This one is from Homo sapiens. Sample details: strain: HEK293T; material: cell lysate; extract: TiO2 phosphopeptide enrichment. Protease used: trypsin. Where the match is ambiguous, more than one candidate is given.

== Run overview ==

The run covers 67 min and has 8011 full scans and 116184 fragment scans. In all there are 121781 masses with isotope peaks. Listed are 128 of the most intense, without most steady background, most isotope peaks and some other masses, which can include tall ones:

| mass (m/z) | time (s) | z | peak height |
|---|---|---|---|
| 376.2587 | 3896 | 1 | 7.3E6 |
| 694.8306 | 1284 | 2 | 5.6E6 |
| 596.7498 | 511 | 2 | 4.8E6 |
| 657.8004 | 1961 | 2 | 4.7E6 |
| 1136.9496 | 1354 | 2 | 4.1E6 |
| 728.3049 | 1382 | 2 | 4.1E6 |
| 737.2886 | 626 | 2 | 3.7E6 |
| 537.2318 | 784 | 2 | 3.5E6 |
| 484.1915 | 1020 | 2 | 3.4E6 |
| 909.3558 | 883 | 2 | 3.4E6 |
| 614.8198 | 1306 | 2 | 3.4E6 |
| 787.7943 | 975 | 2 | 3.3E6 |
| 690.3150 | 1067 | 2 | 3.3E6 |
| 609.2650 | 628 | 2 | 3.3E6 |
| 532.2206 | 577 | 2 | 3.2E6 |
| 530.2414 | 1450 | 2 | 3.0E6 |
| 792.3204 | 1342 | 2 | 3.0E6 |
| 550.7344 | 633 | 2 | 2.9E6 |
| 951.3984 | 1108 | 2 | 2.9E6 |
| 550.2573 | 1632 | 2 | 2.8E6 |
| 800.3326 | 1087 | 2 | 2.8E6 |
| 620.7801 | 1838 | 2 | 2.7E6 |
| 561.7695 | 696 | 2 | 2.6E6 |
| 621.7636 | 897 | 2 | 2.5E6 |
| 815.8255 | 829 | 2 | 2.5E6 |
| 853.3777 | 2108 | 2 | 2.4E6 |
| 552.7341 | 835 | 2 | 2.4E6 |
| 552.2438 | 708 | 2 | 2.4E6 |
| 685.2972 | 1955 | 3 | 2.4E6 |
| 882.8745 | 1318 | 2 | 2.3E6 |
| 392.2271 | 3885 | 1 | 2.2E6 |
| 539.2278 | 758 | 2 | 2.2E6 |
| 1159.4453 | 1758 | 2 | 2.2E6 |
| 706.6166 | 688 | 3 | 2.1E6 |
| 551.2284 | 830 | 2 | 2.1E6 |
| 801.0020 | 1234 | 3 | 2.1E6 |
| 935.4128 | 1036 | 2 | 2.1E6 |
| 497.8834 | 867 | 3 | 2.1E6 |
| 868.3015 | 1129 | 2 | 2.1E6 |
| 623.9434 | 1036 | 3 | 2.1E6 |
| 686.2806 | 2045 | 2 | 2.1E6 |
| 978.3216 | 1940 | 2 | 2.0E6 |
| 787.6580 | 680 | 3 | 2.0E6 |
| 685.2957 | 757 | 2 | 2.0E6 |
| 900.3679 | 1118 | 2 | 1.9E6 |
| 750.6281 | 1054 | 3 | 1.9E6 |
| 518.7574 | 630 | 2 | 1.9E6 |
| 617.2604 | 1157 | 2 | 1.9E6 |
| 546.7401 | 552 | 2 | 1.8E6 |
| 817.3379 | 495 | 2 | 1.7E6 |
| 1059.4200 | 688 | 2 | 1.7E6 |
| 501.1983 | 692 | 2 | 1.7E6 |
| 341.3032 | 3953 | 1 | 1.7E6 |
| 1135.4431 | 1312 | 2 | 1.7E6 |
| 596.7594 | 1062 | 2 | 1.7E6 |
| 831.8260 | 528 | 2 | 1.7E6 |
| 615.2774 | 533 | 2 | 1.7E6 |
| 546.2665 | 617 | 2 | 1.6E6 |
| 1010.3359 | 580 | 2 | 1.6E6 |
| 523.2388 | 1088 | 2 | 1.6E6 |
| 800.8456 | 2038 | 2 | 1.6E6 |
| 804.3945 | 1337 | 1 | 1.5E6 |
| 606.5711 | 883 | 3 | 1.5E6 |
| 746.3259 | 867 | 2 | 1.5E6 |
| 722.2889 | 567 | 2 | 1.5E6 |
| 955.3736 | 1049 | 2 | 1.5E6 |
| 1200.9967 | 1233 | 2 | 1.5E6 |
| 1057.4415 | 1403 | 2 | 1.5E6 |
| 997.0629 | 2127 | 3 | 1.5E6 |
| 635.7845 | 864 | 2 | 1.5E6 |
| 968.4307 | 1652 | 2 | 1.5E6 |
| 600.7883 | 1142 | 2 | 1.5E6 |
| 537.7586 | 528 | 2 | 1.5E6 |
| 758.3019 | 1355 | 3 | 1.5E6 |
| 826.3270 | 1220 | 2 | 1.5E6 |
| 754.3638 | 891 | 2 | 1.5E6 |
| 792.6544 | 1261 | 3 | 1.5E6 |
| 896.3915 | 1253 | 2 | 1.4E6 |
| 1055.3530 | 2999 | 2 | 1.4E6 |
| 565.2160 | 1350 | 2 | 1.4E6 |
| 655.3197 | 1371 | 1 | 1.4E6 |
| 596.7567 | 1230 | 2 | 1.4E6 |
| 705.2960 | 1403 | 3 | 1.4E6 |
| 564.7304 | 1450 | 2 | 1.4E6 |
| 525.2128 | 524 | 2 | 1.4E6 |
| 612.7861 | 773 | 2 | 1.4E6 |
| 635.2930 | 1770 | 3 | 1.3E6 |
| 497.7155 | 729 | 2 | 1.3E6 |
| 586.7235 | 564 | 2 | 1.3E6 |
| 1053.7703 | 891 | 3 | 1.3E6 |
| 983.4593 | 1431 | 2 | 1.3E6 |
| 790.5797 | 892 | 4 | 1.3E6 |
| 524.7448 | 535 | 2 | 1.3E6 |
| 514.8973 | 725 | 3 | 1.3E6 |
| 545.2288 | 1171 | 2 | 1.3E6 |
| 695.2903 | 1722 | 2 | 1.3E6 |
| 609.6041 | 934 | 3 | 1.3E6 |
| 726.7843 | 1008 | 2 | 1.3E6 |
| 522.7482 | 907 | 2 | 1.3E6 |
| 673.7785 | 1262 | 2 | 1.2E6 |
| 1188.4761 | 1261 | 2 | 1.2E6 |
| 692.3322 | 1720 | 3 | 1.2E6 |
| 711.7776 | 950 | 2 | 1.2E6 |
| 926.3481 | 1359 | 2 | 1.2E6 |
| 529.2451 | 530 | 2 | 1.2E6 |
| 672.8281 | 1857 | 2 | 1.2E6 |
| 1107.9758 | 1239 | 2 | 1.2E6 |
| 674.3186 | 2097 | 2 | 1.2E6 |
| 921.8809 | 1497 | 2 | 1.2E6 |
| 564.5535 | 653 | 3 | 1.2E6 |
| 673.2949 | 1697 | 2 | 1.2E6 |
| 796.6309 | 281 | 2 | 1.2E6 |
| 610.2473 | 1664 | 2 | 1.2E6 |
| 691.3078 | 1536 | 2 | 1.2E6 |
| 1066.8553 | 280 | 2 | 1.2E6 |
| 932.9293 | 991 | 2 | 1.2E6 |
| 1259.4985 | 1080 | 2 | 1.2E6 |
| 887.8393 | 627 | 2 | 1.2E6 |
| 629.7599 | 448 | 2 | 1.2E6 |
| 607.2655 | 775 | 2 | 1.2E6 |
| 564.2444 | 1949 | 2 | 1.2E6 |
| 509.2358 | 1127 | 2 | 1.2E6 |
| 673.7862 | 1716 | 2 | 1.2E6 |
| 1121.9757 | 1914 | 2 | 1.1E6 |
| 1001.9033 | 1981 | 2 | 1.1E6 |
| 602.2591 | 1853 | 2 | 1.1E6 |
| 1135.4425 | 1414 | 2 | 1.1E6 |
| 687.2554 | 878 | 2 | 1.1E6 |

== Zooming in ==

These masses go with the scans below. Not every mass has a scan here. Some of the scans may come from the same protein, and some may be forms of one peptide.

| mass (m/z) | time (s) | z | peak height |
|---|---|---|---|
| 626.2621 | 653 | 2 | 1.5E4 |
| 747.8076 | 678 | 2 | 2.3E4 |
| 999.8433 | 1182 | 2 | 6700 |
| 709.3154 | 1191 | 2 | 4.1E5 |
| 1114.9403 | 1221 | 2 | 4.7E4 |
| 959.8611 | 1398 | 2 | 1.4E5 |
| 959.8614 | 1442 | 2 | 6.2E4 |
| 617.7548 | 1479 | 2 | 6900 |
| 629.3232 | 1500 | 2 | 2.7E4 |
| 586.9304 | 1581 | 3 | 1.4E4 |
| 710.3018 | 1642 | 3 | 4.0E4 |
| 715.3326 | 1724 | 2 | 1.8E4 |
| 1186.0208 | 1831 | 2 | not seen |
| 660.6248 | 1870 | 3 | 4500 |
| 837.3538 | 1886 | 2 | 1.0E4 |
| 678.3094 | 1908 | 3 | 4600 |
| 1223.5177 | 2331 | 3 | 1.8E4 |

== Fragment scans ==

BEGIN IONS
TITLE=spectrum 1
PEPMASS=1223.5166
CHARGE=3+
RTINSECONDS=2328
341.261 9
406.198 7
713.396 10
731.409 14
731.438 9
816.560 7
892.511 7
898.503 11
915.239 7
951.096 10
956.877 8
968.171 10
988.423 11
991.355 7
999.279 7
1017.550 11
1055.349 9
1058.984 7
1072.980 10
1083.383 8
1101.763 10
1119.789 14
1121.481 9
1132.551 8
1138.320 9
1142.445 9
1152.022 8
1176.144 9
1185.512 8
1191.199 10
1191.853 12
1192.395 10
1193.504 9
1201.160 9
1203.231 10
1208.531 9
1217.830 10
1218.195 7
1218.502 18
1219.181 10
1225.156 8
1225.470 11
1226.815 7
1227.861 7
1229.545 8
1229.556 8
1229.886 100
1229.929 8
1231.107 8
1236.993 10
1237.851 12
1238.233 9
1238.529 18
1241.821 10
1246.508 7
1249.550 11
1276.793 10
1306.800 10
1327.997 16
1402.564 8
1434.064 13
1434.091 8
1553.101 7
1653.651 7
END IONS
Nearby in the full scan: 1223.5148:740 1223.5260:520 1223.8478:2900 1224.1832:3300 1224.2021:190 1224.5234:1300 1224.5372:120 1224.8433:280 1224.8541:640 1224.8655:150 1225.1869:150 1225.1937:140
Peptide matches:
1) AALLAQYADVTDEEDEADEKDDSGATT[Phospho]MNIGSDK, 20%
2) AALLAQYADVTDEEDEADEKDDS[Phospho]GATTMNIGSDK, 15%
3) AALLAQYADVTDEEDEADEKDDSGAT[Phospho]TMNIGSDK, 15%
4) AALLAQYADVTDEEDEADEKDDSGATTMNIGS[Phospho]DK, 5%
From: Coiled-coil domain-containing protein 43 (CCDC43, Q96MW1), if the peptide is right
What each peak is, taking the likeliest candidate: y4 = 406.20 | b7-H2O = 713.40 | b7 = 731.41 | prec-NH3^3+ = 1217.83 | y26^2+ = 1434.06

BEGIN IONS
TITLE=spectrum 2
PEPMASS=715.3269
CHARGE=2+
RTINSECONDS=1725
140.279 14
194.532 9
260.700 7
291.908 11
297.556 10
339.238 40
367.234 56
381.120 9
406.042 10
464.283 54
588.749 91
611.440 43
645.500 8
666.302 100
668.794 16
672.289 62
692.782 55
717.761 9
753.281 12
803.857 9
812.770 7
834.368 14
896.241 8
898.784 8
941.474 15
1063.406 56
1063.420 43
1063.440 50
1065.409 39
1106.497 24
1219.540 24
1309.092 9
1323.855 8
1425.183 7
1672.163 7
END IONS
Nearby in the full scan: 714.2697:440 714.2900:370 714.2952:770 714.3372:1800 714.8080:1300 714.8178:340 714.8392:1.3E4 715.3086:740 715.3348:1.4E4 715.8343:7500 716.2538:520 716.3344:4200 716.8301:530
Peptide matches:
1) VPGLPM[Oxidation]SDQY[Phospho]VK, 85%
From: AP-3 complex subunit delta-1 (AP3D1, O14617)
What each peak is: a4 = 339.24 | b4 = 367.23 | b5 = 464.28 | y9^2+ = 588.75 | y8 = 1063.42 | b11-CH4SO = 1219.54

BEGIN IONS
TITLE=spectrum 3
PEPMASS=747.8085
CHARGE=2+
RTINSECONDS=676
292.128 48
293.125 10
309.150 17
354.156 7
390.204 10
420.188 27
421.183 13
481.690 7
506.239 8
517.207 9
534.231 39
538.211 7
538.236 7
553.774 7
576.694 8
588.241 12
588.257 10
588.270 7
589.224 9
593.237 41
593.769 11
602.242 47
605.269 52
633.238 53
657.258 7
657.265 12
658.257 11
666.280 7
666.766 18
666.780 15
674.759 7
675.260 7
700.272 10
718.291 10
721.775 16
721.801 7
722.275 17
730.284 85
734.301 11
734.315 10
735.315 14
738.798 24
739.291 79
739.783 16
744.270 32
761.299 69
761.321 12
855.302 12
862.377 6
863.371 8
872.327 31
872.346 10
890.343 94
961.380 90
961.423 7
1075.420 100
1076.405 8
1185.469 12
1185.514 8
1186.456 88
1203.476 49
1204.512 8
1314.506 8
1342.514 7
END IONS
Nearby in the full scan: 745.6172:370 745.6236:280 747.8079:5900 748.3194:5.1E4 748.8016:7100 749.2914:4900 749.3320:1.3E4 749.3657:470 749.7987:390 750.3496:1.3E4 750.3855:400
Peptide matches:
1) YQQNAEQY[Phospho]GGTR, 99%
From: Histone-lysine N-methyltransferase SETD2 (SETD2, Q9BYW2)
What each peak is: b2 = 292.13 | y4 = 390.20 | b3 = 420.19 | a4 = 506.24 | b4-NH3 = 517.21 | b4 = 534.23 | y9^2+ = 538.21 | b5-NH3 = 588.24 | y10-H2O^2+ = 593.24 | y10^2+ = 602.24 | b5 = 605.27 | y5 = 633.24 | y11-H2O^2+ = 657.27 | y11^2+ = 666.28 | b6 = 734.32 | prec-H2O^2+ = 738.80 | prec-NH3^2+ = 739.29 | y6-NH3 = 744.27 | y6 = 761.30 | b7 = 862.38 | y7-H2O = 872.33 | y7 = 890.34 | y8 = 961.38 | y9 = 1075.42 | y10-H2O = 1185.47 | y10-NH3 = 1186.46 | y10 = 1203.48 | y11-NH3 = 1314.51

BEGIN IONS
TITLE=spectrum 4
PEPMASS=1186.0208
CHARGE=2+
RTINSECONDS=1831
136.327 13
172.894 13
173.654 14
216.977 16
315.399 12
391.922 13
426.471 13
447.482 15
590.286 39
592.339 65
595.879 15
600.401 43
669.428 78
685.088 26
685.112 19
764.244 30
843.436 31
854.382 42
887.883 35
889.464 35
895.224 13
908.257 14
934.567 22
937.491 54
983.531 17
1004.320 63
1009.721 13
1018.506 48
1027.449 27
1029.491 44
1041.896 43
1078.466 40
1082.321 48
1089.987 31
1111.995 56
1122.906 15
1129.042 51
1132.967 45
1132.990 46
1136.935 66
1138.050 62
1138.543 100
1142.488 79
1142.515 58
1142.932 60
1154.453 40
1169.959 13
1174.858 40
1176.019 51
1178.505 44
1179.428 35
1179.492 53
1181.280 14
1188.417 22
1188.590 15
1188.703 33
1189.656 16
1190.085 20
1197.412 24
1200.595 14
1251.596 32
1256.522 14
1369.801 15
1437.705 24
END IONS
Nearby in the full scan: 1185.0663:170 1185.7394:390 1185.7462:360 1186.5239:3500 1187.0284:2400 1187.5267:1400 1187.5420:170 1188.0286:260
Peptide matches: no peptide assigned

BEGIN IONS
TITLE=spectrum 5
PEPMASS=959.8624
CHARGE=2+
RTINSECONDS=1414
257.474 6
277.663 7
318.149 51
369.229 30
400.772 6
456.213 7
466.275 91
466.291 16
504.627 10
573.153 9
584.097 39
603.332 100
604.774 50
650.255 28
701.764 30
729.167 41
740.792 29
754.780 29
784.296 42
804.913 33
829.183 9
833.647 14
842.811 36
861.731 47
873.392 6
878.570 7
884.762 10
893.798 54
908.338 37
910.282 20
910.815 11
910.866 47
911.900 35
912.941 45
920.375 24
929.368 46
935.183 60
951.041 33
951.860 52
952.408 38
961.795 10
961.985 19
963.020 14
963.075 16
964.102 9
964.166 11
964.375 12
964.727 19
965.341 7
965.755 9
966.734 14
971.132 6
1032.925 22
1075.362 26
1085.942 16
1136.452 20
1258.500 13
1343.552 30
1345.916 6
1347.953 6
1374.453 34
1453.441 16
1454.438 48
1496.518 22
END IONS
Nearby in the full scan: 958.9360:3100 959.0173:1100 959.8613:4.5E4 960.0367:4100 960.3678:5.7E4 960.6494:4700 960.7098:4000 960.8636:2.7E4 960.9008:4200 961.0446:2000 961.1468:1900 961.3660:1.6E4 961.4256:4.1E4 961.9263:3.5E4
Peptide matches:
1) STAYEDY[Phospho]YY[Phospho]HPPPR, 50%
2) STAYEDY[Phospho]Y[Phospho]YHPPPR, 30%
From: Heterogeneous nuclear ribonucleoprotein R (HNRNPR, O43390), if the peptide is right
What each peak is, taking the likeliest candidate: y4 = 466.28 | y5 = 603.33 | b7 = 910.28 | prec-H3PO4^2+ = 910.87 | b10 = 1453.44 | y10 = 1496.52

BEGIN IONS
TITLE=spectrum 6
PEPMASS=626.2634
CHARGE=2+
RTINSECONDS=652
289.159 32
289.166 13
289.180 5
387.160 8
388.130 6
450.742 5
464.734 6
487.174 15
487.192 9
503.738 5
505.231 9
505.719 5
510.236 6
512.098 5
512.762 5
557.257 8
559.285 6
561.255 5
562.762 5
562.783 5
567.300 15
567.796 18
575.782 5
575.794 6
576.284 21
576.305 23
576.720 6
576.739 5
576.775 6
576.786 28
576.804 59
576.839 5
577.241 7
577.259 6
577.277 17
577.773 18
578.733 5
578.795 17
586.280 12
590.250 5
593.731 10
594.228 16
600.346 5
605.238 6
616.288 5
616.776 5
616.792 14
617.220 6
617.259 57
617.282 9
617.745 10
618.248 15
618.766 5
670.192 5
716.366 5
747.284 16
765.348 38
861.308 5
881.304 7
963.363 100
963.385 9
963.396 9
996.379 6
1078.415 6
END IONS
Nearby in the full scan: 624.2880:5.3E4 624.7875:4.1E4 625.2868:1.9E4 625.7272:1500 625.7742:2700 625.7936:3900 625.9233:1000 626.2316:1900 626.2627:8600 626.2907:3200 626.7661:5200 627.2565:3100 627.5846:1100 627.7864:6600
Peptide matches:
1) Y[Phospho]SRPYTDNR, 85%
From: Histone-lysine N-methyltransferase SETD2 (SETD2, Q9BYW2)
What each peak is: y2 = 289.16 | y3-NH3 = 387.16 | b3 = 487.17 | y4 = 505.23 | prec-H3PO4^2+ = 577.28 | prec-H3PO4^2+ isotope = 577.77 | prec-H2O^2+ = 617.26 | prec-NH3^2+ = 617.75 | b5 = 747.28 | y6 = 765.35 | b7 = 963.36

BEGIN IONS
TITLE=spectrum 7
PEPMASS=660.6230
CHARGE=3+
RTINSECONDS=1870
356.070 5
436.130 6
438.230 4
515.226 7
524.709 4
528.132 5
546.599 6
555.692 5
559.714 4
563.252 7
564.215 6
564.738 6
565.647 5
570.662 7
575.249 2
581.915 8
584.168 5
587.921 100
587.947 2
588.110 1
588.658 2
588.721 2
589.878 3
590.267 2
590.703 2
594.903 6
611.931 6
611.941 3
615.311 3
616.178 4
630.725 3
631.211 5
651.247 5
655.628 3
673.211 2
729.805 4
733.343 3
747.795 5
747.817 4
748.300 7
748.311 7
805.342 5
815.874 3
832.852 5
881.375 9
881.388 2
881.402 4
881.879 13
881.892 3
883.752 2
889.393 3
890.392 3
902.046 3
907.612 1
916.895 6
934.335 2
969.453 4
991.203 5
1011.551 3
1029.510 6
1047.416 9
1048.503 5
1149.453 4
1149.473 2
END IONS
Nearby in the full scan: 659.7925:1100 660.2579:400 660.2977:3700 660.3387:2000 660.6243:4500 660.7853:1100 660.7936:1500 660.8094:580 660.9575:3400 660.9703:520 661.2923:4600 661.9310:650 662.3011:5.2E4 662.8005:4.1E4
Peptide matches:
1) FAPGLSC[Carbamidomethyl]VTY[Phospho]AGDKEER, 90%
From: Chromodomain-helicase-DNA-binding protein 1-like (CHD1L, Q86WJ1)
What each peak is: y15^3+ = 587.92 | b7 = 733.34 | y12^2+ = 747.80 | y12^2+ isotope = 748.30 | y14^2+ = 832.85 | y15^2+ = 881.38 | y15^2+ isotope = 881.88 | y16^2+ = 916.90 | y8 = 1047.42

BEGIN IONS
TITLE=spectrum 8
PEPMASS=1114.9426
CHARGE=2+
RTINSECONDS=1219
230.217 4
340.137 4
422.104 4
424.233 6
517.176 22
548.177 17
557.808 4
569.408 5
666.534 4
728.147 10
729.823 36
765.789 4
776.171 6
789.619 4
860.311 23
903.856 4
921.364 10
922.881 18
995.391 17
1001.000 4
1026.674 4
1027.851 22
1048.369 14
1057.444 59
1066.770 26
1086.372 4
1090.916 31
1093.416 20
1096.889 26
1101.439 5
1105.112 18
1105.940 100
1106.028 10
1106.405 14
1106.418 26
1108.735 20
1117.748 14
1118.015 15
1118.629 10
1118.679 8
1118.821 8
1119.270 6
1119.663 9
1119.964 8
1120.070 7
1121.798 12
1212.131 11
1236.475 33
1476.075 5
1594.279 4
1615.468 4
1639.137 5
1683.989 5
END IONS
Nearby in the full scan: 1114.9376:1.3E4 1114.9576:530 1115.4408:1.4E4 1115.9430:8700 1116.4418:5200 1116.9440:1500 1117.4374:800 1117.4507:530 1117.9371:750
Peptide matches:
1) EEEEPMDTSSVTHTEHY[Phospho]K, 65%
2) EEEEPMDTSSVTHT[Phospho]EHYK, 15%
3) EEEEPMDTSSVT[Phospho]HTEHYK, 10%
From: Heterogeneous nuclear ribonucleoprotein R (HNRNPR, O43390)
What each peak is, taking the likeliest candidate: b4 = 517.18 | y15^2+ = 921.36 | y7 = 995.39 | b9 = 1048.37 | prec-H2O^2+ = 1105.94 | prec-NH3^2+ = 1106.42

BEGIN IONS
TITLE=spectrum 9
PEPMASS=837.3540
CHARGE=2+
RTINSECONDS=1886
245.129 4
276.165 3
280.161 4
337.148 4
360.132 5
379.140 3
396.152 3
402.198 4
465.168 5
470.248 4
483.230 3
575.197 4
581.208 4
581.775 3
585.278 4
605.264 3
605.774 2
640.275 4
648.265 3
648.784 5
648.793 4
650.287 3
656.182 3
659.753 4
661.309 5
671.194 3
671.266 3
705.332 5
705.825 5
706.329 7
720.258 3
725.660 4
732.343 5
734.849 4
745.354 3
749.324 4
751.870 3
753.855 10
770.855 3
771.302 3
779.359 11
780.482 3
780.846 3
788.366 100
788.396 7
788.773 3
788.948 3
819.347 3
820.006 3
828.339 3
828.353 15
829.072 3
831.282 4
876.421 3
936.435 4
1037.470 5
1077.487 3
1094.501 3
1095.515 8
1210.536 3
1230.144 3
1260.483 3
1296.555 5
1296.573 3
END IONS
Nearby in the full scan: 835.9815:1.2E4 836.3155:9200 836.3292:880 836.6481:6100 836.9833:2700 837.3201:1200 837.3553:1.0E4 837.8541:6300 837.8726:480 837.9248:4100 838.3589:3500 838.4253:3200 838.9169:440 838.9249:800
Peptide matches:
1) S[Phospho]PISN[Deamidated]GTFGFDGHTR, 90%
From: Sodium-dependent phosphate transporter 2 (SLC20A2, Q08357)
What each peak is: y2 = 276.17 | b3-H3PO4 = 280.16 | b3-H2O = 360.13 | b4 = 465.17 | y4 = 470.25 | y5 = 585.28 | y11^2+ = 605.26 | y12-NH3^2+ = 640.28 | y12^2+ = 648.78 | y13^2+ = 705.33 | b7-H2O = 720.26 | y6 = 732.34 | y14^2+ = 753.86 | prec-H3PO4^2+ = 788.37 | prec-H2O^2+ = 828.35 | y8 = 936.44 | y9 = 1037.47 | y10-NH3 = 1077.49 | y10 = 1094.50 | y12 = 1296.56

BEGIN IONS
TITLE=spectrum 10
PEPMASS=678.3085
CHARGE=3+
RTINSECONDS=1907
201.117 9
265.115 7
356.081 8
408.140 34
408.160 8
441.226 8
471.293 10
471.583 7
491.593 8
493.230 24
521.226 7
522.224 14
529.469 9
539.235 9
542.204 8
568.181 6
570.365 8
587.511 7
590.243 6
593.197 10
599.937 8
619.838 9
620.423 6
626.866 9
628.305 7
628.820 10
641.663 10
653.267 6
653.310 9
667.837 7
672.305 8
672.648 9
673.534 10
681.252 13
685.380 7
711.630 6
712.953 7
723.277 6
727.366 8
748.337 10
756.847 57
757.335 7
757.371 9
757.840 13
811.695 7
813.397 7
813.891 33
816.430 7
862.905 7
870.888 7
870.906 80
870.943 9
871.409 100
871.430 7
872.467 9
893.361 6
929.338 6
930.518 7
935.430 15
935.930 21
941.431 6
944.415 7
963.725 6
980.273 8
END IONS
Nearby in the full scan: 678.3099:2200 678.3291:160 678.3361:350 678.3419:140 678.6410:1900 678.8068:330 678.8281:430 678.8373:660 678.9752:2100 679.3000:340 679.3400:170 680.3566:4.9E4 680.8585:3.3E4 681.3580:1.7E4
Peptide matches:
1) YEDIC[Carbamidomethyl]PSTHNMDVPNIK, 99%
From: Eukaryotic translation initiation factor 5A-1 (EIF5A, P63241) (or a close relative)
What each peak is: a2 = 265.12 | b3 = 408.14 | y4 = 471.29 | a4 = 493.23 | b4 = 521.23 | y5 = 570.37 | y11^2+ = 628.31 | y12-H2O^2+ = 667.84 | prec-H2O^3+ = 672.31 | b5 = 681.25 | y6 = 685.38 | b12-H2O^2+ = 723.28 | y13-NH3^2+ = 748.34 | y13^2+ = 756.85 | y14^2+ = 813.40 | y7 = 816.43 | y15^2+ = 870.91 | y15^2+ isotope = 871.41 | y16^2+ = 935.43 | y16^2+ isotope = 935.93

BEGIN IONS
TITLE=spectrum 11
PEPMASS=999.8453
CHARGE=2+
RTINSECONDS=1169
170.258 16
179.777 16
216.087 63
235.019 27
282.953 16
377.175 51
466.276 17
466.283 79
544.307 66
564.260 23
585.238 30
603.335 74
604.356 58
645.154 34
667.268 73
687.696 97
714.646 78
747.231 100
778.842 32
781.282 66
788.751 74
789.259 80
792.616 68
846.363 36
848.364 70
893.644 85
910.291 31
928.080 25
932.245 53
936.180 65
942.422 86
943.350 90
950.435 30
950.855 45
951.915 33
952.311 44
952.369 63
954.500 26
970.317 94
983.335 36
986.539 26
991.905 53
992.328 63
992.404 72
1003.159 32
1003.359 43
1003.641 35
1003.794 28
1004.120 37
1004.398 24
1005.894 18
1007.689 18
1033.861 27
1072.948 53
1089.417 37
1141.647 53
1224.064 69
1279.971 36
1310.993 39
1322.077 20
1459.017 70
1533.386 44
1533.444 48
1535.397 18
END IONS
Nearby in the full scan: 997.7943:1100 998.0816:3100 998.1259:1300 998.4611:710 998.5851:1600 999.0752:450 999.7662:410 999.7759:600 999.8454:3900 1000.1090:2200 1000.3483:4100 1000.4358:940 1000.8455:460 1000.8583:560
Peptide matches: unidentified

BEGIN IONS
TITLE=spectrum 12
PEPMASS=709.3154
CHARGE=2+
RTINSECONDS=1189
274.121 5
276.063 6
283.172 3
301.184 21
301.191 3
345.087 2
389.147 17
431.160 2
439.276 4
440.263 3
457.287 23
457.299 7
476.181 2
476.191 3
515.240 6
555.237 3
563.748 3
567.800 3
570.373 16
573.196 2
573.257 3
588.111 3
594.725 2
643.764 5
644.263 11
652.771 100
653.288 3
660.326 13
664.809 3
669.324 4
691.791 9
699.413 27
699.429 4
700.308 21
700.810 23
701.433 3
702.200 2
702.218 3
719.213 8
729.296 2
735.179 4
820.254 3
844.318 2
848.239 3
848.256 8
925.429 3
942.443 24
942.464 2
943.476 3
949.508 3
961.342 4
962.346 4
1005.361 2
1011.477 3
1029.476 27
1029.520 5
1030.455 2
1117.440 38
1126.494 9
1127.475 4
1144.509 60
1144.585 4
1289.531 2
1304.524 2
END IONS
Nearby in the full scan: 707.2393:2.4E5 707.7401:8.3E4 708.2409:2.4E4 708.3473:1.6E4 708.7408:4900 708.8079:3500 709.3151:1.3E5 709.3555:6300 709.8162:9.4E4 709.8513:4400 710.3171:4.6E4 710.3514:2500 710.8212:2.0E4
Peptide matches:
1) LC[Carbamidomethyl]DSY[Phospho]EIRPGK, 99%
From: Heterogeneous nuclear ribonucleoprotein R (HNRNPR, O43390)
What each peak is: b2 = 274.12 | C[Carbamidomethyl]D internal = 276.06 | y3 = 301.18 | b3 = 389.15 | y4-H2O = 439.28 | y4-NH3 = 440.26 | y4 = 457.29 | b4 = 476.18 | y8^2+ = 515.24 | y9-H2O^2+ = 563.75 | y5 = 570.37 | SY[Phospho]EI internal = 573.20 | y10-H2O^2+ = 643.76 | y10-NH3^2+ = 644.26 | y10^2+ = 652.77 | prec-H3PO4^2+ = 660.33 | y6 = 699.41 | prec-H2O^2+ = 700.31 | prec-NH3^2+ = 700.81 | b5 = 719.21 | a6 = 820.25 | b6 = 848.26 | y7-NH3 = 925.43 | y7 = 942.44 | b7 = 961.34 | b7 isotope = 962.35 | y8-H2O = 1011.48 | y8 = 1029.48 | b8 = 1117.44 | y9-H2O = 1126.49 | y9-NH3 = 1127.48 | y9 = 1144.51 | y10 = 1304.52

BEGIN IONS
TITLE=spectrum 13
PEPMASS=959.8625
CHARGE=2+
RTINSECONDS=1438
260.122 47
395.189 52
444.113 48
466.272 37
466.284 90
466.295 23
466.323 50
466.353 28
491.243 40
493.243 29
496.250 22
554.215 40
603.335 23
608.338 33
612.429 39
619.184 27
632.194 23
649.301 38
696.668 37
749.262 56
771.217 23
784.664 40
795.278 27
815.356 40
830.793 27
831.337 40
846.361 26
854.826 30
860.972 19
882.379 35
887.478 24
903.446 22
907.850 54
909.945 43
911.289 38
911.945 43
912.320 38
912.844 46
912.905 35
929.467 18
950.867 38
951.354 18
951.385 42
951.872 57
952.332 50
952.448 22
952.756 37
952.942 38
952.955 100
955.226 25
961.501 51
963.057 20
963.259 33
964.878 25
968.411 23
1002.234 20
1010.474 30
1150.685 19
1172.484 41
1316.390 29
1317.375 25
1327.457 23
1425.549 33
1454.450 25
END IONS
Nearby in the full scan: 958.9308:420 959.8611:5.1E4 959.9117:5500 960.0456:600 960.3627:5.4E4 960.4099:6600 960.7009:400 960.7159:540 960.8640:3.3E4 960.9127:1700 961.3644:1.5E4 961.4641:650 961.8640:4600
Peptide matches:
1) STAY[Phospho]EDYYY[Phospho]HPPPR, 50%
2) STAY[Phospho]EDY[Phospho]YYHPPPR, 25%
3) S[Phospho]TAYEDYYY[Phospho]HPPPR, 5%
From: Heterogeneous nuclear ribonucleoprotein R (HNRNPR, O43390), if the peptide is right
What each peak is, taking the likeliest candidate: b3 = 260.12 | y4 = 466.27 | y5 = 603.34 | b5 = 632.19 | y6 = 846.36 | prec-NH3^2+ = 951.35 | y8 = 1172.48 | b9 = 1316.39

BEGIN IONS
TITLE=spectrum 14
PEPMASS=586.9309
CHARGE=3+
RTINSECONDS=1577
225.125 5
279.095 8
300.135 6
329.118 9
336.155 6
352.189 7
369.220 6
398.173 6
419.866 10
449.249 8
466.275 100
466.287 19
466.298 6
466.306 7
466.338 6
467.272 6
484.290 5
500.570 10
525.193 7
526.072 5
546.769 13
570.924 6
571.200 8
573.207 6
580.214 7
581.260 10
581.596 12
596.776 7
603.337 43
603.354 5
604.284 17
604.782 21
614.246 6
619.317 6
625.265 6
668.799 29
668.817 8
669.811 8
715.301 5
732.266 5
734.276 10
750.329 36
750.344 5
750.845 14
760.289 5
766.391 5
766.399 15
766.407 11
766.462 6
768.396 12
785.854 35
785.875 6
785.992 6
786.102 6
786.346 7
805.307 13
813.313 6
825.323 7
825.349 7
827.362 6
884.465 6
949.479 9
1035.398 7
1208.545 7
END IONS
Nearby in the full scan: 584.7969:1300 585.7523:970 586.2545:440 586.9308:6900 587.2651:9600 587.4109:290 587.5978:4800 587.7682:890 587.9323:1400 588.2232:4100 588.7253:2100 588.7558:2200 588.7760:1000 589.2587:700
Peptide matches:
1) STAYEDYYYHPPPR, 99%
From: Heterogeneous nuclear ribonucleoprotein R (HNRNPR, O43390)
What each peak is: y4-NH3^2+ = 225.13 | DY internal = 279.10 | TAY internal = 336.16 | y3 = 369.22 | y4-NH3 = 449.25 | y4 = 466.28 | y8^2+ = 546.77 | YEDY internal = 571.20 | prec-NH3^3+ = 581.26 | prec-NH3^3+ isotope = 581.60 | y5 = 603.34 | y9^2+ = 604.28 | y9^2+ isotope = 604.78 | y10^2+ = 668.80 | y11^2+ = 750.33 | y6 = 766.40 | y12^2+ = 785.85 | y13-H2O^2+ = 827.36

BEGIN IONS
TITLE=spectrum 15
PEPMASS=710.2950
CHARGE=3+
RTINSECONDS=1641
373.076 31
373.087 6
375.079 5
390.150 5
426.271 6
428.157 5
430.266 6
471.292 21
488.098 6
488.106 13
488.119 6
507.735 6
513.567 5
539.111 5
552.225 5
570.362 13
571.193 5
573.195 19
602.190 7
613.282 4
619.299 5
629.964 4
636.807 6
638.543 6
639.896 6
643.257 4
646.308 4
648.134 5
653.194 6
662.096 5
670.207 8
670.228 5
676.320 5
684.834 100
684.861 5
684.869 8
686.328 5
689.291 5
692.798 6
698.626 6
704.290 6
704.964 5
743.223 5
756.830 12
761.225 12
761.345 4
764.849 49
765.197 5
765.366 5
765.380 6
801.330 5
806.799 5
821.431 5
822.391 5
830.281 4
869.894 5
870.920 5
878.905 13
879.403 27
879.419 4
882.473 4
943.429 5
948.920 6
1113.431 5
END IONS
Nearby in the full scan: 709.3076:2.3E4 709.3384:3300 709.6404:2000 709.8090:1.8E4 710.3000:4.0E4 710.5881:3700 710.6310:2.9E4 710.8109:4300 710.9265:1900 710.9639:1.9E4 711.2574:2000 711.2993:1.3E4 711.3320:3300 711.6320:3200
Peptide matches:
1) Y[Phospho]EDIC[Carbamidomethyl]PSTHNM[Oxidation]DVPNIK, 90%
From: Eukaryotic translation initiation factor 5A-1 (EIF5A, P63241) (or a close relative)
What each peak is: b2 = 373.08 | y4 = 471.29 | b3 = 488.11 | y5 = 570.36 | y12-NH3^2+ = 676.32 | y12^2+ = 684.83 | prec-H2O^3+ = 704.29 | b5-H2O = 743.22 | b5 = 761.23 | y13^2+ = 764.85 | y15-H2O^2+ = 869.89 | y15^2+ = 878.91 | y8-CH4SO = 882.47 | y16^2+ = 943.43

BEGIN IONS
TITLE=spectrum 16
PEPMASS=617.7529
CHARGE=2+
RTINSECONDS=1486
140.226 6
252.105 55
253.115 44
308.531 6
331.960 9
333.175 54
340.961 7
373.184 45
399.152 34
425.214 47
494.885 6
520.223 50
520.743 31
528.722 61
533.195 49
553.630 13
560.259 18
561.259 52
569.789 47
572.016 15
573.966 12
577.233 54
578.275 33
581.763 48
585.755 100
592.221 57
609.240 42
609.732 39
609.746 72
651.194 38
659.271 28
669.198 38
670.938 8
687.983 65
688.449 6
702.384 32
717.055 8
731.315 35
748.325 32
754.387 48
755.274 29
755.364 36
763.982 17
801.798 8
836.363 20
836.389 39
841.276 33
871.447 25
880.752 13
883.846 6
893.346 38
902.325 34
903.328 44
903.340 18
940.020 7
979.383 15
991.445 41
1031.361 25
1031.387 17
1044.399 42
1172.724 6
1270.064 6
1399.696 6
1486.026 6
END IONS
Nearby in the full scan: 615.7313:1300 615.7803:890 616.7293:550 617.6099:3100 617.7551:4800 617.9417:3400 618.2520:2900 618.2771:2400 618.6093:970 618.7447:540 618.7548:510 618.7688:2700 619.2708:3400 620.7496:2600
Peptide matches:
1) NHM[Oxidation]Y[Phospho]LFEGK, 90%
From: Chromodomain-helicase-DNA-binding protein 1-like (CHD1L, Q86WJ1)
What each peak is: b2 = 252.11 | y3 = 333.18 | b3 = 399.15 | prec-CH4SO^2+ = 585.76 | prec-NH3^2+ = 609.24 | y6 = 836.36 | b6 = 902.33 | b7 = 1031.36

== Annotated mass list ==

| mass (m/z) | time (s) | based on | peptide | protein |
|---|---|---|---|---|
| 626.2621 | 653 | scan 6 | Y[Phospho]SRPYTDNR | SETD2 |
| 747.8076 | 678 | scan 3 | YQQNAEQY[Phospho]GGTR | SETD2 |
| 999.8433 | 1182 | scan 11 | unknown | - |
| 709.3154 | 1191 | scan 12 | LC[Carbamidomethyl]DSY[Phospho]EIRPGK | HNRNPR |
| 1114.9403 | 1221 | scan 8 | EEEEPMDTSSVTHTEHY[Phospho]K (site uncertain) | HNRNPR |
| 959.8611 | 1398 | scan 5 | STAYEDY[Phospho]YY[Phospho]HPPPR (only a guess) | HNRNPR, if the peptide is right |
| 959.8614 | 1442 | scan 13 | STAY[Phospho]EDYYY[Phospho]HPPPR (only a guess) | HNRNPR, if the peptide is right |
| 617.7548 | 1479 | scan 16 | NHM[Oxidation]Y[Phospho]LFEGK | CHD1L |
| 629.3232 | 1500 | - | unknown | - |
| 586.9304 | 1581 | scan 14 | STAYEDYYYHPPPR | HNRNPR |
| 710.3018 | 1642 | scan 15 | Y[Phospho]EDIC[Carbamidomethyl]PSTHNM[Oxidation]DVPNIK | EIF5A (or a close relative) |
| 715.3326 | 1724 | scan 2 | VPGLPM[Oxidation]SDQY[Phospho]VK | AP3D1 |
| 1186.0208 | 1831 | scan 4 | unknown | - |
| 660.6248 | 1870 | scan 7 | FAPGLSC[Carbamidomethyl]VTY[Phospho]AGDKEER | CHD1L |
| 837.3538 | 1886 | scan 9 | S[Phospho]PISN[Deamidated]GTFGFDGHTR | SLC20A2 |
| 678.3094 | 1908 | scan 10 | YEDIC[Carbamidomethyl]PSTHNMDVPNIK | EIF5A (or a close relative) |
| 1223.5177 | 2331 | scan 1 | AALLAQYADVTDEEDEADEKDDSGATT[Phospho]MNIGSDK (only a guess) | CCDC43, if the peptide is right |

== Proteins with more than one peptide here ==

- Scans 3 and 6: 2 peptides of Histone-lysine N-methyltransferase SETD2 (SETD2, Q9BYW2). These scans cover residues 446-454 and 1286-1297 of its 2564 residues.
- Scans 7 and 16: 2 peptides of Chromodomain-helicase-DNA-binding protein 1-like (CHD1L, Q86WJ1). These scans cover residues 117-133 and 570-578 of its 897 residues.
- Scans 8, 12 and 14: 3 peptides of Heterogeneous nuclear ribonucleoprotein R (HNRNPR, O43390). These scans cover residues 14-31, 225-235 and 428-441 of its 633 residues. Scans 5 and 13 may belong here too.